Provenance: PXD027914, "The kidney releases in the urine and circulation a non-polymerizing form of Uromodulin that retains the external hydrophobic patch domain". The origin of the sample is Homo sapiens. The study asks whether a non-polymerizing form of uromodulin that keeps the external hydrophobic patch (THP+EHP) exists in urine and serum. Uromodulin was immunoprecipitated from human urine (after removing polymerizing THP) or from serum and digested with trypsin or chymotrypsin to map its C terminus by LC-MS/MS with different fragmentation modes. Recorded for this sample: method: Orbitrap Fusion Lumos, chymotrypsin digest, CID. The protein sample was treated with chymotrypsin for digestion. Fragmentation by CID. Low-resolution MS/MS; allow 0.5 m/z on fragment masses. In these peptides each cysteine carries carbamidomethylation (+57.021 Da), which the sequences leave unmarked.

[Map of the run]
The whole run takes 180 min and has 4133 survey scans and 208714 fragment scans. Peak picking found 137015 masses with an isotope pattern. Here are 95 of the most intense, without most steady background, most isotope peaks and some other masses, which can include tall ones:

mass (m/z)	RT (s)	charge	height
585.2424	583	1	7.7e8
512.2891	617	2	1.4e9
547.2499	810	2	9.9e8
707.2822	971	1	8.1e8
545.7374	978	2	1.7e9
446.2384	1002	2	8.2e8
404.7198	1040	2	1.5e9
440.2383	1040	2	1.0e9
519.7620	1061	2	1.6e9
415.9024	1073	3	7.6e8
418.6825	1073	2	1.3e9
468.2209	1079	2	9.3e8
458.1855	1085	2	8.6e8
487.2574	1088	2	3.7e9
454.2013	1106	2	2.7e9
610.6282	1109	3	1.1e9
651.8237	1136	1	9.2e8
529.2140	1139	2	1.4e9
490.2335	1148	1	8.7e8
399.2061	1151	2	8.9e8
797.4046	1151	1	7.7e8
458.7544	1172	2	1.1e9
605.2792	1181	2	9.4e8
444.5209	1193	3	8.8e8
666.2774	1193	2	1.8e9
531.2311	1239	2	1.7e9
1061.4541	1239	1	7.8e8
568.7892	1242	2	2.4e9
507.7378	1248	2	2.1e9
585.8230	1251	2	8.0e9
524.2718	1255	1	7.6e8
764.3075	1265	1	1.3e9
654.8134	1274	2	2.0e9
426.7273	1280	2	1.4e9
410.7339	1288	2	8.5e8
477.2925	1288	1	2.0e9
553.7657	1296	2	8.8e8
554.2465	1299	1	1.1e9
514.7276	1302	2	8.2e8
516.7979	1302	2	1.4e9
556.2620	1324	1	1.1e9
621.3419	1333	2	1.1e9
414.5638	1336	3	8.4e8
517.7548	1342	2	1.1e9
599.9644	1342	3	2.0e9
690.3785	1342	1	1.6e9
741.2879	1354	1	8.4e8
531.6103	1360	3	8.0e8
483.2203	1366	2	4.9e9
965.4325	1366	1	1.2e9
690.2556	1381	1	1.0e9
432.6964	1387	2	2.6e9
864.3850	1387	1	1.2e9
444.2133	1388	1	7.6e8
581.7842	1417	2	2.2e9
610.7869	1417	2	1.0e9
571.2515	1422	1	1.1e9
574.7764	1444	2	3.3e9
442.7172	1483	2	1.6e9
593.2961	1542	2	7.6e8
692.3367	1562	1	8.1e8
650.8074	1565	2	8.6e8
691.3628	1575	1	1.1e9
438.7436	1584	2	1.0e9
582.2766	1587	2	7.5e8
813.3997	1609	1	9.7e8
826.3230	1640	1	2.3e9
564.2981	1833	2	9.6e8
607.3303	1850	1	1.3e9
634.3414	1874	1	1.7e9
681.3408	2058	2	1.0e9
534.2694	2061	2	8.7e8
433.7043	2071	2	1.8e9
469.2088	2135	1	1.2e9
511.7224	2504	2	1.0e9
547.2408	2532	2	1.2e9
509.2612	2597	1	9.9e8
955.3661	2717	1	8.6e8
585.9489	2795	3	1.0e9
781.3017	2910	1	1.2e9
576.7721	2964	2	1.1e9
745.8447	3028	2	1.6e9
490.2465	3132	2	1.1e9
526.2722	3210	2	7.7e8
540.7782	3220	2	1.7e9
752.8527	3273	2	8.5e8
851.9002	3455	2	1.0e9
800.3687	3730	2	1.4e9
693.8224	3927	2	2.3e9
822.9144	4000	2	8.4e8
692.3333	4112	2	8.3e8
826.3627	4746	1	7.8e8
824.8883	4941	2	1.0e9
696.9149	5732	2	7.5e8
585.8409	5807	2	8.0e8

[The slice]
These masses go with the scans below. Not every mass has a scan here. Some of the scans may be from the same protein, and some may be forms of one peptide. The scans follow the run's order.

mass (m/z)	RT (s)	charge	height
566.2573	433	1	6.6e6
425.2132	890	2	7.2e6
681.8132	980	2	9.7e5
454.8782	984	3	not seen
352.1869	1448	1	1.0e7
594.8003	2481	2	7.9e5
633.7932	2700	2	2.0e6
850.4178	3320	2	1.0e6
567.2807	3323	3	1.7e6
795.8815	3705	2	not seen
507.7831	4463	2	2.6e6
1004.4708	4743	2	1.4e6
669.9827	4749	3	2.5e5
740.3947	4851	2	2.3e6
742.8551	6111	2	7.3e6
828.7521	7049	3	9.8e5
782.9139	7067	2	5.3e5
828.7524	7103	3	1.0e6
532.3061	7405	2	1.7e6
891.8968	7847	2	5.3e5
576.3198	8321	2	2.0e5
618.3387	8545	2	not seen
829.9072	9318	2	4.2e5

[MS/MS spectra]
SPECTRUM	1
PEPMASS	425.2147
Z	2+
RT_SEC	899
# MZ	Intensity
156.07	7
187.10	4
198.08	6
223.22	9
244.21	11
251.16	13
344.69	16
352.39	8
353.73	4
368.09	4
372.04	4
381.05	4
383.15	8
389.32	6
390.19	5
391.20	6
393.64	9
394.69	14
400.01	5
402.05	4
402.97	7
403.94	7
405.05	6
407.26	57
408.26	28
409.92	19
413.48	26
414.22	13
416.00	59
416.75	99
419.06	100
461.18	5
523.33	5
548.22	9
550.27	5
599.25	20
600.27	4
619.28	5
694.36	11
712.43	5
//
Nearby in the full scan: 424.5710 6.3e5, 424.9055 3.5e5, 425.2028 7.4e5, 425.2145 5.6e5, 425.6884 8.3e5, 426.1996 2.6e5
Interpretation: HITDQVH
Posterior probability: 0.50
Other contenders: HLLNSEH - 0.15
Another sequence also explains some of the peaks.
Protein: N-acetyllactosaminide beta-1,3-N-acetylglucosaminyltransferase 2 (B3GNT2, Q9NY97), if the peptide is right
Fragment annotation under the best match: 416.00 = prec-18^2 | 599.25 = y5 | 251.16 = b2 | 694.36 = b6 | 223.22 = a2 | 352.39 = b3 | 383.15 = y3 | 156.07 = y1 | 712.43 = y6 | 600.27 = y5 isotope

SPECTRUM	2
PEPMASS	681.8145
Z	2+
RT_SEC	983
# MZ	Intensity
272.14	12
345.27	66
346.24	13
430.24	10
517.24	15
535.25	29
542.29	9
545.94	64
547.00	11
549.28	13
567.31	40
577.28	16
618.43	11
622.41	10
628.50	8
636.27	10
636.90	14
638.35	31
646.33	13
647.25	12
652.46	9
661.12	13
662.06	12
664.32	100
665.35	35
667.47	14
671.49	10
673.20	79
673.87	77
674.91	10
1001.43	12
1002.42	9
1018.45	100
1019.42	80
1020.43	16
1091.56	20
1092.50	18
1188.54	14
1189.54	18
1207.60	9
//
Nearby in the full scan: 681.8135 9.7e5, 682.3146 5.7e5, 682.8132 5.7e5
Interpretation: RDAAQCSGGDVAR
Posterior probability: 0.99
Other contenders: none found
Protein: Platelet glycoprotein V (GP5, P40197)
Fragment annotation: 1018.45 = b10 | 1019.42 = b10 isotope | 673.20 = prec-18^2 | 345.27 = y3 | 1091.56 = y11 | 1189.54 = y12-17 | 1020.43 = y10 | 517.24 = y5 | 1188.54 = b12 | 272.14 = b2 | 1001.43 = b10-17 | 1002.42 = b10-17 isotope | 542.29 = b5

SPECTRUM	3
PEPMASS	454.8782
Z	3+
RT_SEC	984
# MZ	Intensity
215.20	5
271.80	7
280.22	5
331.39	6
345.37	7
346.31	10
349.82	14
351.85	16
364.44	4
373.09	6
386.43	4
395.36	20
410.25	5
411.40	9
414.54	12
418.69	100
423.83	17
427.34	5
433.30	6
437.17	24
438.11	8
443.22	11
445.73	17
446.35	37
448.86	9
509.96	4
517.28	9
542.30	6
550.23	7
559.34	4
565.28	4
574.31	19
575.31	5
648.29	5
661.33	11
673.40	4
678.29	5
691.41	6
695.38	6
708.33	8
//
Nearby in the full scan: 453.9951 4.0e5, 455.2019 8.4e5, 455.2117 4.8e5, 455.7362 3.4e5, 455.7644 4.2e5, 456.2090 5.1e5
Same neutral mass as scan 2, at another charge and at about the same time. Recurring here: scan 2's b5, y3 and y5.
Interpretation: RDAAQCSGGDVAR
Posterior probability: 0.99
Other contenders: none found
Protein: Platelet glycoprotein V (GP5, P40197)
Fragment annotation: 395.36 = b7^2 | 574.31 = y6 | 423.83 = b8^2 | 351.85 = b6^2 | 661.33 = y7 | 443.22 = y4-17 or b9-18^2 | 448.86 = prec-18^3 | 517.28 = y5 | 411.40 = y8^2 | 345.37 = y3 | 331.39 = y7^2 | 542.30 = b5 | 575.31 = y6 isotope | 559.34 = b11^2 | 509.96 = b10^2

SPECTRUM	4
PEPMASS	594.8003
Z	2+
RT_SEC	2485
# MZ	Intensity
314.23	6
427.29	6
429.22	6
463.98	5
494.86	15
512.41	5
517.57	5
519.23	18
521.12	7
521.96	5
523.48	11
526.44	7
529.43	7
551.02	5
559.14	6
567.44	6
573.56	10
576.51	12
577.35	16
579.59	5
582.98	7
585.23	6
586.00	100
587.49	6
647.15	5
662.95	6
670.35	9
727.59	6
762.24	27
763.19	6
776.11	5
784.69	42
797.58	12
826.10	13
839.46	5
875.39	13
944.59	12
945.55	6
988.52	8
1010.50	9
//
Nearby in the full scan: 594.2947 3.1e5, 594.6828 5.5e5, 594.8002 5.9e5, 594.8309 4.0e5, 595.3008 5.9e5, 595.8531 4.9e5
Interpretation: SLLIDQPDKC
Posterior probability: 0.99
Other contenders: none found
Protein: N-acetyllactosaminide beta-1,3-N-acetylglucosaminyltransferase 2 (B3GNT2, Q9NY97)
Fragment annotation: 586.00 = prec-18^2 | 762.24 = y6 | 519.23 = y4 | 494.86 = y8^2 | 875.39 = y7 | 670.35 = b6 | 1010.50 = b9 | 988.52 = y8 | 314.23 = b3 | 427.29 = b4 | 763.19 = y6 isotope

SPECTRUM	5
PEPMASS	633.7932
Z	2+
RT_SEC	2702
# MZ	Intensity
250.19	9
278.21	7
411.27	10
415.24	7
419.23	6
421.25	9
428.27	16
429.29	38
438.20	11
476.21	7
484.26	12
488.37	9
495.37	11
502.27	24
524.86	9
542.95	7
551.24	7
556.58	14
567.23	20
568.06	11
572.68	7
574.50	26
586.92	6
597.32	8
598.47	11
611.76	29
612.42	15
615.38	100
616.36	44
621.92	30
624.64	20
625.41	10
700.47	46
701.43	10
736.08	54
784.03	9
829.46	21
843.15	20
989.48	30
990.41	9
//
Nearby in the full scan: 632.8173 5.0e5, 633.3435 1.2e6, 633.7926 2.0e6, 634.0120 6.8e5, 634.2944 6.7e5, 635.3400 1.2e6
Interpretation: NYCEPDLRVT
Posterior probability: 0.99
Other contenders: none found
Protein: N-acetyllactosaminide beta-1,3-N-acetylglucosaminyltransferase 2 (B3GNT2, Q9NY97)
Fragment annotation: 700.47 = y6 | 989.48 = y8 | 574.50 = b9^2 | 829.46 = y7 | 624.64 = prec-18^2 | 567.23 = b4 | 438.20 = b3 | 495.37 = y8^2 | 701.43 = y6 isotope | 524.86 = b8^2 | 421.25 = b3-17 | 250.19 = a2 | 990.41 = y8 isotope | 488.37 = y4 | 278.21 = b2 | 415.24 = y7^2

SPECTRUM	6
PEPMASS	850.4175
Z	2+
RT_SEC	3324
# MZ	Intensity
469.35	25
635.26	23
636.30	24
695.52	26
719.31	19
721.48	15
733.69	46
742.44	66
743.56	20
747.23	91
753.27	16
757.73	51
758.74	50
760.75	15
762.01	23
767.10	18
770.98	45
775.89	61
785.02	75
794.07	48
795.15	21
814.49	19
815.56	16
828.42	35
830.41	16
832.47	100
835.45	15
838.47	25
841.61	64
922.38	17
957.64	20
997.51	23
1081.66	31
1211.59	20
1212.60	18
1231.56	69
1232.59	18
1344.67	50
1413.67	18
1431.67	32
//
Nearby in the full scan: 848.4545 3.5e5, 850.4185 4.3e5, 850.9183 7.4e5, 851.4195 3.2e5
Interpretation: TN[Deamidated]QTGEAGRLSN[Deamidated]ISHL
Posterior probability: 0.85
Other contenders: none found
Protein: N-acetyllactosaminide beta-1,3-N-acetylglucosaminyltransferase 2 (B3GNT2, Q9NY97)
Fragment annotation: 785.02 = b15^2 | 1231.56 = b12 | 742.44 = y14^2 | 841.61 = prec-18^2 | 1344.67 = b13 | 1431.67 = b14 | 469.35 = y4 | 997.51 = y9 | 1413.67 = b14-18 | 1232.59 = b12 isotope

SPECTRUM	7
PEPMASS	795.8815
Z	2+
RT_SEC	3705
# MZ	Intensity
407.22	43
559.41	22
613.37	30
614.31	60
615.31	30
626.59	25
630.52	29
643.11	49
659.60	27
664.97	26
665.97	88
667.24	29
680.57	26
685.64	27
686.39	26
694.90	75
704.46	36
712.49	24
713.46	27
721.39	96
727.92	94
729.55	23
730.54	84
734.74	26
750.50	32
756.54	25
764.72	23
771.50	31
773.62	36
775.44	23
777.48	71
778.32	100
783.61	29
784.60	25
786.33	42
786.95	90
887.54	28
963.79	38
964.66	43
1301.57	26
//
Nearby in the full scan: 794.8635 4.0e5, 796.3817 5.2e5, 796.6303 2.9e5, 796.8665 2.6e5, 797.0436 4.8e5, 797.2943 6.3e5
Interpretation: DAAQCSGGDVARISAL
Posterior probability: 0.90
Other contenders: none found
Protein: Platelet glycoprotein V (GP5, P40197)
Fragment annotation: 786.95 = prec-18^2 | 730.54 = b15^2 | 694.90 = b14^2 | 613.37 = y6-17 | 630.52 = y6 | 667.24 = y13^2 | 1301.57 = b13 | 712.49 = y7-17 | 729.55 = y7 | 559.41 = y5

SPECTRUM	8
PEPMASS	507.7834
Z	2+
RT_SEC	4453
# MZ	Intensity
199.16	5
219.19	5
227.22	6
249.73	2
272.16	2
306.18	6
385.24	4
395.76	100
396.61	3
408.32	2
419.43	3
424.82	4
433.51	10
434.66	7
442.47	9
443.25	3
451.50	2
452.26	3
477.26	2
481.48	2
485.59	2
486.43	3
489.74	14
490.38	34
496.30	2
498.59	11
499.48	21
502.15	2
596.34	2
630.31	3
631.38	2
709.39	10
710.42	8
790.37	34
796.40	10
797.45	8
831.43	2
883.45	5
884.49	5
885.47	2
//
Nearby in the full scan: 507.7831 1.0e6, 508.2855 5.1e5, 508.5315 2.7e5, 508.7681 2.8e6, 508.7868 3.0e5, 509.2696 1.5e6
Interpretation: DRLPNLSSL
Posterior probability: 0.99
Other contenders: none found
Protein: Platelet glycoprotein V (GP5, P40197)
Fragment annotation: 498.59 = prec-18^2 | 709.39 = b6 | 796.40 = b7 | 442.47 = b8^2 | 306.18 = y3 | 219.19 = y2 | 883.45 = b8 | 385.24 = b3 | 630.31 = y6 | 596.34 = b5 | 272.16 = b2

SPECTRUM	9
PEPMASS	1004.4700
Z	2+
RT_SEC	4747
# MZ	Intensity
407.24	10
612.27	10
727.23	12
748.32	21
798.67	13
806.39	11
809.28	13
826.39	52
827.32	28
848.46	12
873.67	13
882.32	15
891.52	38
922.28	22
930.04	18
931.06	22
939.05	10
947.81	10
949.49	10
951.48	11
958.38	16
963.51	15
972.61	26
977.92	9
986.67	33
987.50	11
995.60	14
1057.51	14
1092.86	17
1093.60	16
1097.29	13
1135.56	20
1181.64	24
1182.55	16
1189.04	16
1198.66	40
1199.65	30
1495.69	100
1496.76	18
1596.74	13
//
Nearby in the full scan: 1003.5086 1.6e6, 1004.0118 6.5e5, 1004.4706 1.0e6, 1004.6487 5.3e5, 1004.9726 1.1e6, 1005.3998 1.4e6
Interpretation: LLGQTPPEDNHPDLSDM[Oxidation]L
Posterior probability: 0.90
Other contenders: none found
Protein: N-acetyllactosaminide beta-1,3-N-acetylglucosaminyltransferase 2 (B3GNT2, Q9NY97)
Fragment annotation: 1495.69 = y13 | 891.52 = y16^2 | 748.32 = y13^2 | 1496.76 = y13 isotope | 995.60 = prec-18^2 | 1057.51 = y9 | 1596.74 = y14 or b15-18 | 806.39 = y7 | 951.48 = b9 | 947.81 = y17^2 | 939.05 = b17^2 or y17-18^2

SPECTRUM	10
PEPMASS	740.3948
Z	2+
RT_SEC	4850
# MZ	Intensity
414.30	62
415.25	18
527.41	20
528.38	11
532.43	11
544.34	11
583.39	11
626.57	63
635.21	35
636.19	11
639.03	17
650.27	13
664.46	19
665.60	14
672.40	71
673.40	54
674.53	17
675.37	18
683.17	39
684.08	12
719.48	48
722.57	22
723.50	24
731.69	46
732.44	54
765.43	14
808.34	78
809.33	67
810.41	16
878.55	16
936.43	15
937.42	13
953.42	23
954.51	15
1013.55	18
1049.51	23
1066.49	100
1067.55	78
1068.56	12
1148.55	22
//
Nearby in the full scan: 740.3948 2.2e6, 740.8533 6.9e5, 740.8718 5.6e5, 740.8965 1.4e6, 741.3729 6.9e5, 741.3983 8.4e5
Interpretation: DLSGNN[Deamidated]LTHLPKGL
Posterior probability: 0.60
Other contenders: DLSGN[Deamidated]NLTHLPKGL - 0.35
Localization is not certain.
Protein: Platelet glycoprotein V (GP5, P40197)
Fragment annotation under the best match: 1066.49 = b10 | 1067.55 = b10 isotope | 626.57 = y12^2 | 414.30 = y4 | 731.69 = prec-18^2 | 683.17 = y13^2 | 953.42 = b9 | 1049.51 = b10-17 | 527.41 = y5 | 664.46 = y6 | 415.25 = y4 isotope | 878.55 = y8 | 954.51 = b9 isotope | 936.43 = b9-17 | 765.43 = y7

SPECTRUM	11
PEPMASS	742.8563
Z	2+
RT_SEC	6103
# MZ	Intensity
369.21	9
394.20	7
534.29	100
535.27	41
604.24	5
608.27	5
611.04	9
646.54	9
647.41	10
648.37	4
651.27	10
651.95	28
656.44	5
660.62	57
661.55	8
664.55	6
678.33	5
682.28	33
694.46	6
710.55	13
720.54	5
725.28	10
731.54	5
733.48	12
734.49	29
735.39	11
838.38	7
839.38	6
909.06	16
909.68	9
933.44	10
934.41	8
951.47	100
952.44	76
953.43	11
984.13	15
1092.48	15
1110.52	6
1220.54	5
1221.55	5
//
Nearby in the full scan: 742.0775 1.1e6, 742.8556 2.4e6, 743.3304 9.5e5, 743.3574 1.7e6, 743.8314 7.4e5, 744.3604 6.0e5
Interpretation: DHNQLETLPGDVF
Posterior probability: 0.99
Other contenders: none found
Protein: Platelet glycoprotein V (GP5, P40197)
Fragment annotation: 951.47 = b8 | 534.29 = y5 | 952.44 = b8 isotope | 660.62 = b12^2 | 535.27 = y5 isotope | 647.41 = y6 | 933.44 = b8-18 | 611.04 = b11^2 | 369.21 = b6^2 | 838.38 = b7 | 1220.54 = b11 | 608.27 = b5 | 648.37 = y6 isotope

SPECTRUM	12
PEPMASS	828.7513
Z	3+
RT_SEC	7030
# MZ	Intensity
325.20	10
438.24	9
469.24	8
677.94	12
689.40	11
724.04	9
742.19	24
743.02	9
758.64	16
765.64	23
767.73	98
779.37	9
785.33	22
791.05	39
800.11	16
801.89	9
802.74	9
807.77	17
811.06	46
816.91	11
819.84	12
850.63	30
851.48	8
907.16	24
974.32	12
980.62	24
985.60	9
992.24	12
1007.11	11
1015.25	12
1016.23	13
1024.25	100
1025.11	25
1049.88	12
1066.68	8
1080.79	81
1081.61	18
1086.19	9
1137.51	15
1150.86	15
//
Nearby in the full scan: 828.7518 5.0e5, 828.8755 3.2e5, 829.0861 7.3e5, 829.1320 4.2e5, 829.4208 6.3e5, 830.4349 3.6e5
Interpretation: NPILSM[Oxidation]LTN[Deamidated]QTGEAGRLSN[Deamidated]ISHL
Posterior probability: 0.50
Other contenders: NPILSM[Oxidation]LTN[Deamidated]Q[Deamidated]TGEAGRLSNISHL - 0.40; NPILSM[Oxidation]LTNQ[Deamidated]TGEAGRLSN[Deamidated]ISHL - 0.05
Localization is not certain.
Protein: N-acetyllactosaminide beta-1,3-N-acetylglucosaminyltransferase 2 (B3GNT2, Q9NY97)
Fragment annotation under the best match: 1024.25 = y19^2 | 1080.79 = y20^2 | 791.05 = y22^3 or y15-18^2 | 850.63 = y16^2 | 980.62 = y18^2 | 907.16 = y17^2 | 800.11 = y15^2 | 758.64 = y21^3 | 1137.51 = y21^2 | 325.20 = b3 | 438.24 = b4 | 469.24 = y4

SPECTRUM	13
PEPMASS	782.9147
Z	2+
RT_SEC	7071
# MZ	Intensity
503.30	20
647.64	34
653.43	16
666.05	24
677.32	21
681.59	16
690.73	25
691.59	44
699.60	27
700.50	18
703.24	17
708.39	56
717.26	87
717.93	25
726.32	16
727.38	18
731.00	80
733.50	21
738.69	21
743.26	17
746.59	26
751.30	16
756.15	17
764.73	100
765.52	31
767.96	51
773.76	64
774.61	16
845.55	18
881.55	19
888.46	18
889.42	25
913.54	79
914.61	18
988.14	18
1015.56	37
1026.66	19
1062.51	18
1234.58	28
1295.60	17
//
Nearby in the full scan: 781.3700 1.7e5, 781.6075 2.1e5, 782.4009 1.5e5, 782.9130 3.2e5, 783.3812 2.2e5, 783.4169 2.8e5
Interpretation: SFSDLGLNN[Deamidated]ITAKAL
Posterior probability: 0.80
Other contenders: SFSDLGLN[Deamidated]NITAKAL - 0.15
Localization is not certain.
Protein: C3 and PZP-like alpha-2-macroglobulin domain-containing protein 8 (CPAMD8, Q8IZJ3)
Fragment annotation under the best match: 717.26 = b14^2 | 773.76 = prec-18^2 | 1015.56 = y10 | 1234.58 = b12 | 666.05 = y13^2 | 503.30 = y5 | 845.55 = y8 | 1062.51 = b10

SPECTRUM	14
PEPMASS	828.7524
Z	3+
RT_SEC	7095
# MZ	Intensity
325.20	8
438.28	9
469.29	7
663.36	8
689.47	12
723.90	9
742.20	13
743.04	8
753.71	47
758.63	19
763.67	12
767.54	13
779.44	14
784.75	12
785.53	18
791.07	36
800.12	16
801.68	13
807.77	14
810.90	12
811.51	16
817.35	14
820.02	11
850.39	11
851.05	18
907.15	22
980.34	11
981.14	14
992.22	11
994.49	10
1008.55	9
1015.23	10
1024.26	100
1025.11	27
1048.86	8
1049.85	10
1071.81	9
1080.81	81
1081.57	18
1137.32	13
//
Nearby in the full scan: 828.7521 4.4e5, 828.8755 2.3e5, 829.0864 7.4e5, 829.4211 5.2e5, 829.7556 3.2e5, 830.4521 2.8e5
Interpretation: NPILSM[Oxidation]LTN[Deamidated]QTGEAGRLSN[Deamidated]ISHL
Posterior probability: 0.65
Other contenders: NPILSM[Oxidation]LTNQ[Deamidated]TGEAGRLSN[Deamidated]ISHL - 0.10; NPILSM[Oxidation]LTN[Deamidated]Q[Deamidated]TGEAGRLSNISHL - 0.05
Localization is not certain.
Protein: N-acetyllactosaminide beta-1,3-N-acetylglucosaminyltransferase 2 (B3GNT2, Q9NY97)
Fragment annotation under the best match: 1024.26 = y19^2 | 1080.81 = y20^2 | 791.07 = y22^3 or y15-18^2 | 907.15 = y17^2 | 758.63 = y21^3 | 785.53 = b7 | 800.12 = y15^2 | 1137.32 = y21^2 | 742.20 = y14^2 | 767.54 = b7-18 or y7-17 | 850.39 = y16^2 | 1008.55 = b19^2 | 438.28 = b4 | 325.20 = b3 | 469.29 = y4

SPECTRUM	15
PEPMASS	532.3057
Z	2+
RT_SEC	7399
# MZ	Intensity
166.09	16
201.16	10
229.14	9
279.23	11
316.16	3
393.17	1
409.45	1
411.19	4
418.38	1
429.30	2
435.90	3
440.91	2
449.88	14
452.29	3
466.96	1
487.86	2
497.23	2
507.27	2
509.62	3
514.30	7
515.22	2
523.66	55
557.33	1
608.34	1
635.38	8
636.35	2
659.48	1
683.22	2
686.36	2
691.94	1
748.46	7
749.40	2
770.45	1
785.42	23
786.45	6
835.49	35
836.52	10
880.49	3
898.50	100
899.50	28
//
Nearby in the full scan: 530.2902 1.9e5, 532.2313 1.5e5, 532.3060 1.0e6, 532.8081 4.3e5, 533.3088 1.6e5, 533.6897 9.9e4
Interpretation: N[Deamidated]LSLKEVLF
Posterior probability: 0.99
Other contenders: none found
Protein: N-acetyllactosaminide beta-1,3-N-acetylglucosaminyltransferase 2 (B3GNT2, Q9NY97)
Fragment annotation: 898.50 = b8 | 523.66 = prec-18^2 | 835.49 = y7 | 899.50 = b8 isotope | 785.42 = b7 | 166.09 = y1 | 449.88 = b8^2 | 279.23 = y2 | 836.52 = y7 isotope | 201.16 = a2 | 229.14 = b2 | 635.38 = y5 | 748.46 = y6 | 786.45 = b7 isotope | 411.19 = b4-18 | 316.16 = b3 | 880.49 = b8-18 | 429.30 = b4 | 636.35 = y5 isotope | 686.36 = b6 | 749.40 = y6 isotope | 557.33 = b5

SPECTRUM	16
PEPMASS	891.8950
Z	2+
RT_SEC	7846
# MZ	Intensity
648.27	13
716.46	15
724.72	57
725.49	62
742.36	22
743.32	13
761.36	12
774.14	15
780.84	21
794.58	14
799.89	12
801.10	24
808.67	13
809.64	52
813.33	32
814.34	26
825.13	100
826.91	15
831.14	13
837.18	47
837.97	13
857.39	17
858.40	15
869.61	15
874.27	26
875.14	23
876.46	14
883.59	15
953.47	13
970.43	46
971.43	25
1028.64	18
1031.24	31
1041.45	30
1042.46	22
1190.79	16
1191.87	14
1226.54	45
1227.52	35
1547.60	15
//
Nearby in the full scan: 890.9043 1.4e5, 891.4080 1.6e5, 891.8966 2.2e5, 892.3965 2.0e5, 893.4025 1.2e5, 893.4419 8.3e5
Interpretation: GVDINNEDIADNFEAF
Posterior probability: 0.90
Other contenders: none found
Protein: T-complex protein 1 subunit eta (CCT7, Q99832)
Fragment annotation: 970.43 = b9 | 813.33 = y7 | 1041.45 = y9 or b10 | 971.43 = b9 isotope | 742.36 = b7 or y6 | 857.39 = b8 | 953.47 = b9-17

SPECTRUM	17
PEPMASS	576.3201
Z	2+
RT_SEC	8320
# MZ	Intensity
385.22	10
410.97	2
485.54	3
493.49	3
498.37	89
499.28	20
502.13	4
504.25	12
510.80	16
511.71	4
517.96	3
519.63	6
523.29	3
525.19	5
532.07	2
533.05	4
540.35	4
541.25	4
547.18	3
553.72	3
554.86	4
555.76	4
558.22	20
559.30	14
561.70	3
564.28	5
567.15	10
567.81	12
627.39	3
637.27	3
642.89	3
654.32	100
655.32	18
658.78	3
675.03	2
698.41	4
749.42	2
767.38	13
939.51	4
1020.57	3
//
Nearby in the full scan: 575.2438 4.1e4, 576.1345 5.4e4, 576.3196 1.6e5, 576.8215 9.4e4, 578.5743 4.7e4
Interpretation: ENPLAELPGVL
Posterior probability: 0.98
Other contenders: none found
Protein: Platelet glycoprotein V (GP5, P40197)
Fragment annotation: 654.32 = b6 | 498.37 = y5 | 499.28 = y5 isotope | 655.32 = b6 isotope | 767.38 = b7 | 385.22 = y4 | 567.15 = prec-18^2 | 525.19 = b5 | 698.41 = y7 | 1020.57 = b10 | 637.27 = b6-17 | 627.39 = y6 | 749.42 = b7-18

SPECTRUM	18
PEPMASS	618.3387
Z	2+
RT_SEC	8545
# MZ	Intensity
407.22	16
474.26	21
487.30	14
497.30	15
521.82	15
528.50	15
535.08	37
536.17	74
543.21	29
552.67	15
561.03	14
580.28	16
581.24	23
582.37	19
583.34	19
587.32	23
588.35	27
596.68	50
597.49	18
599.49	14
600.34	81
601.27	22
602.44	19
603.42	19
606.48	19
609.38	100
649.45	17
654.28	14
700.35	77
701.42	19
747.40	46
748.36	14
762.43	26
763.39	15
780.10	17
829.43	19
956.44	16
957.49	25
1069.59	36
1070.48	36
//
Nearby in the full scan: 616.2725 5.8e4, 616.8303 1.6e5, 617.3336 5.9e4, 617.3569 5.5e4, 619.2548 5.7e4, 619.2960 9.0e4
Interpretation: DKMVLLEQLF
Posterior probability: 0.99
Other contenders: none found
Protein: Platelet glycoprotein V (GP5, P40197)
Fragment annotation: 609.38 = prec-18^2 | 700.35 = b6 | 536.17 = y4 | 1070.48 = b9 | 762.43 = y6 | 957.49 = b8 | 587.32 = b5 | 474.26 = b4 | 701.42 = b6 isotope | 829.43 = b7 | 649.45 = y5 | 407.22 = y3 | 763.39 = y6 isotope | 561.03 = y9^2

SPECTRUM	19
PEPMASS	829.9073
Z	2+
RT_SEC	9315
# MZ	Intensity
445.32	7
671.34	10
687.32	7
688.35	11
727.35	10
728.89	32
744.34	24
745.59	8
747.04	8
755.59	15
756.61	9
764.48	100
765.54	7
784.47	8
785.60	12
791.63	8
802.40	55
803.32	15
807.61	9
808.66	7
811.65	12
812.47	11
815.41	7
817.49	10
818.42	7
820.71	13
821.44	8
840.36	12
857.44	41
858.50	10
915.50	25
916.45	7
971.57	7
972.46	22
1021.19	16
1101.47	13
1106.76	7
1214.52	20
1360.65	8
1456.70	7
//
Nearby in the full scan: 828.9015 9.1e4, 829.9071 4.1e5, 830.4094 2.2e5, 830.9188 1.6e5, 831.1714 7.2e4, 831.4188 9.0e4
Interpretation: NALCDGLIDELNQAL
Posterior probability: 0.99
Other contenders: none found
Protein: Enoyl-CoA hydratase, mitochondrial (ECHS1, P30084)
Fragment annotation: 802.40 = y7 | 857.44 = b8 | 915.50 = y8 | 744.34 = b7 | 972.46 = b9 | 1214.52 = b11 | 803.32 = y7 isotope | 820.71 = prec-18^2 | 1101.47 = b10 | 840.36 = b8-17 | 858.50 = b8 isotope | 727.35 = b7-17 | 784.47 = y7-18 | 1360.65 = y12 | 687.32 = y6 | 916.45 = y8 isotope | 445.32 = y4

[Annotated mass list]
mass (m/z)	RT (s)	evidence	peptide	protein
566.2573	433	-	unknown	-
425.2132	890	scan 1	HITDQVH (only a guess)	B3GNT2, if the peptide is right
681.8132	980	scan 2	RDAAQCSGGDVAR	GP5
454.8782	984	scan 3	RDAAQCSGGDVAR	GP5
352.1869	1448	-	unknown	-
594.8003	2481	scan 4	SLLIDQPDKC	B3GNT2
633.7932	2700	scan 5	NYCEPDLRVT	B3GNT2
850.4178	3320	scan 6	TN[Deamidated]QTGEAGRLSN[Deamidated]ISHL	B3GNT2
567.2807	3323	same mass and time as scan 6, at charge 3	TN[Deamidated]QTGEAGRLSN[Deamidated]ISHL	B3GNT2
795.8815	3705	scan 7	DAAQCSGGDVARISAL	GP5
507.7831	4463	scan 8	DRLPNLSSL	GP5
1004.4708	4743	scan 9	LLGQTPPEDNHPDLSDM[Oxidation]L	B3GNT2
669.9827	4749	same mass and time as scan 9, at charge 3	LLGQTPPEDNHPDLSDM[Oxidation]L	B3GNT2
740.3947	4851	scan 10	DLSGNN[Deamidated]LTHLPKGL (site uncertain)	GP5
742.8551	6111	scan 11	DHNQLETLPGDVF	GP5
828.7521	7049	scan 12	NPILSM[Oxidation]LTN[Deamidated]QTGEAGRLSN[Deamidated]ISHL (site uncertain)	B3GNT2
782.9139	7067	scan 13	SFSDLGLNN[Deamidated]ITAKAL (site uncertain)	CPAMD8
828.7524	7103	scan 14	NPILSM[Oxidation]LTN[Deamidated]QTGEAGRLSN[Deamidated]ISHL (site uncertain)	B3GNT2
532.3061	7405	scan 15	N[Deamidated]LSLKEVLF	B3GNT2
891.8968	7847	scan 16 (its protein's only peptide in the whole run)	GVDINNEDIADNFEAF	CCT7 (rests on one peptide)
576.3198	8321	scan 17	ENPLAELPGVL	GP5
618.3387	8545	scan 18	DKMVLLEQLF	GP5
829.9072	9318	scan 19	NALCDGLIDELNQAL	ECHS1

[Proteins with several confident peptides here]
- Scans 2, 3, 7, 8, 10, 11, 17 and 18: 7 peptides of Platelet glycoprotein V (GP5, P40197). These scans cover residues 30-46, 119-128, 176-189, 239-247, 275-285 and 395-407 of its 560 residues.
- Scans 4, 5, 6, 9, 12, 14 and 15: 6 peptides of N-acetyllactosaminide beta-1,3-N-acetylglucosaminyltransferase 2 (B3GNT2, Q9NY97). These scans cover residues 71-103, 129-138, 181-198 and 219-227 of its 397 residues. Scan 1 may belong here too.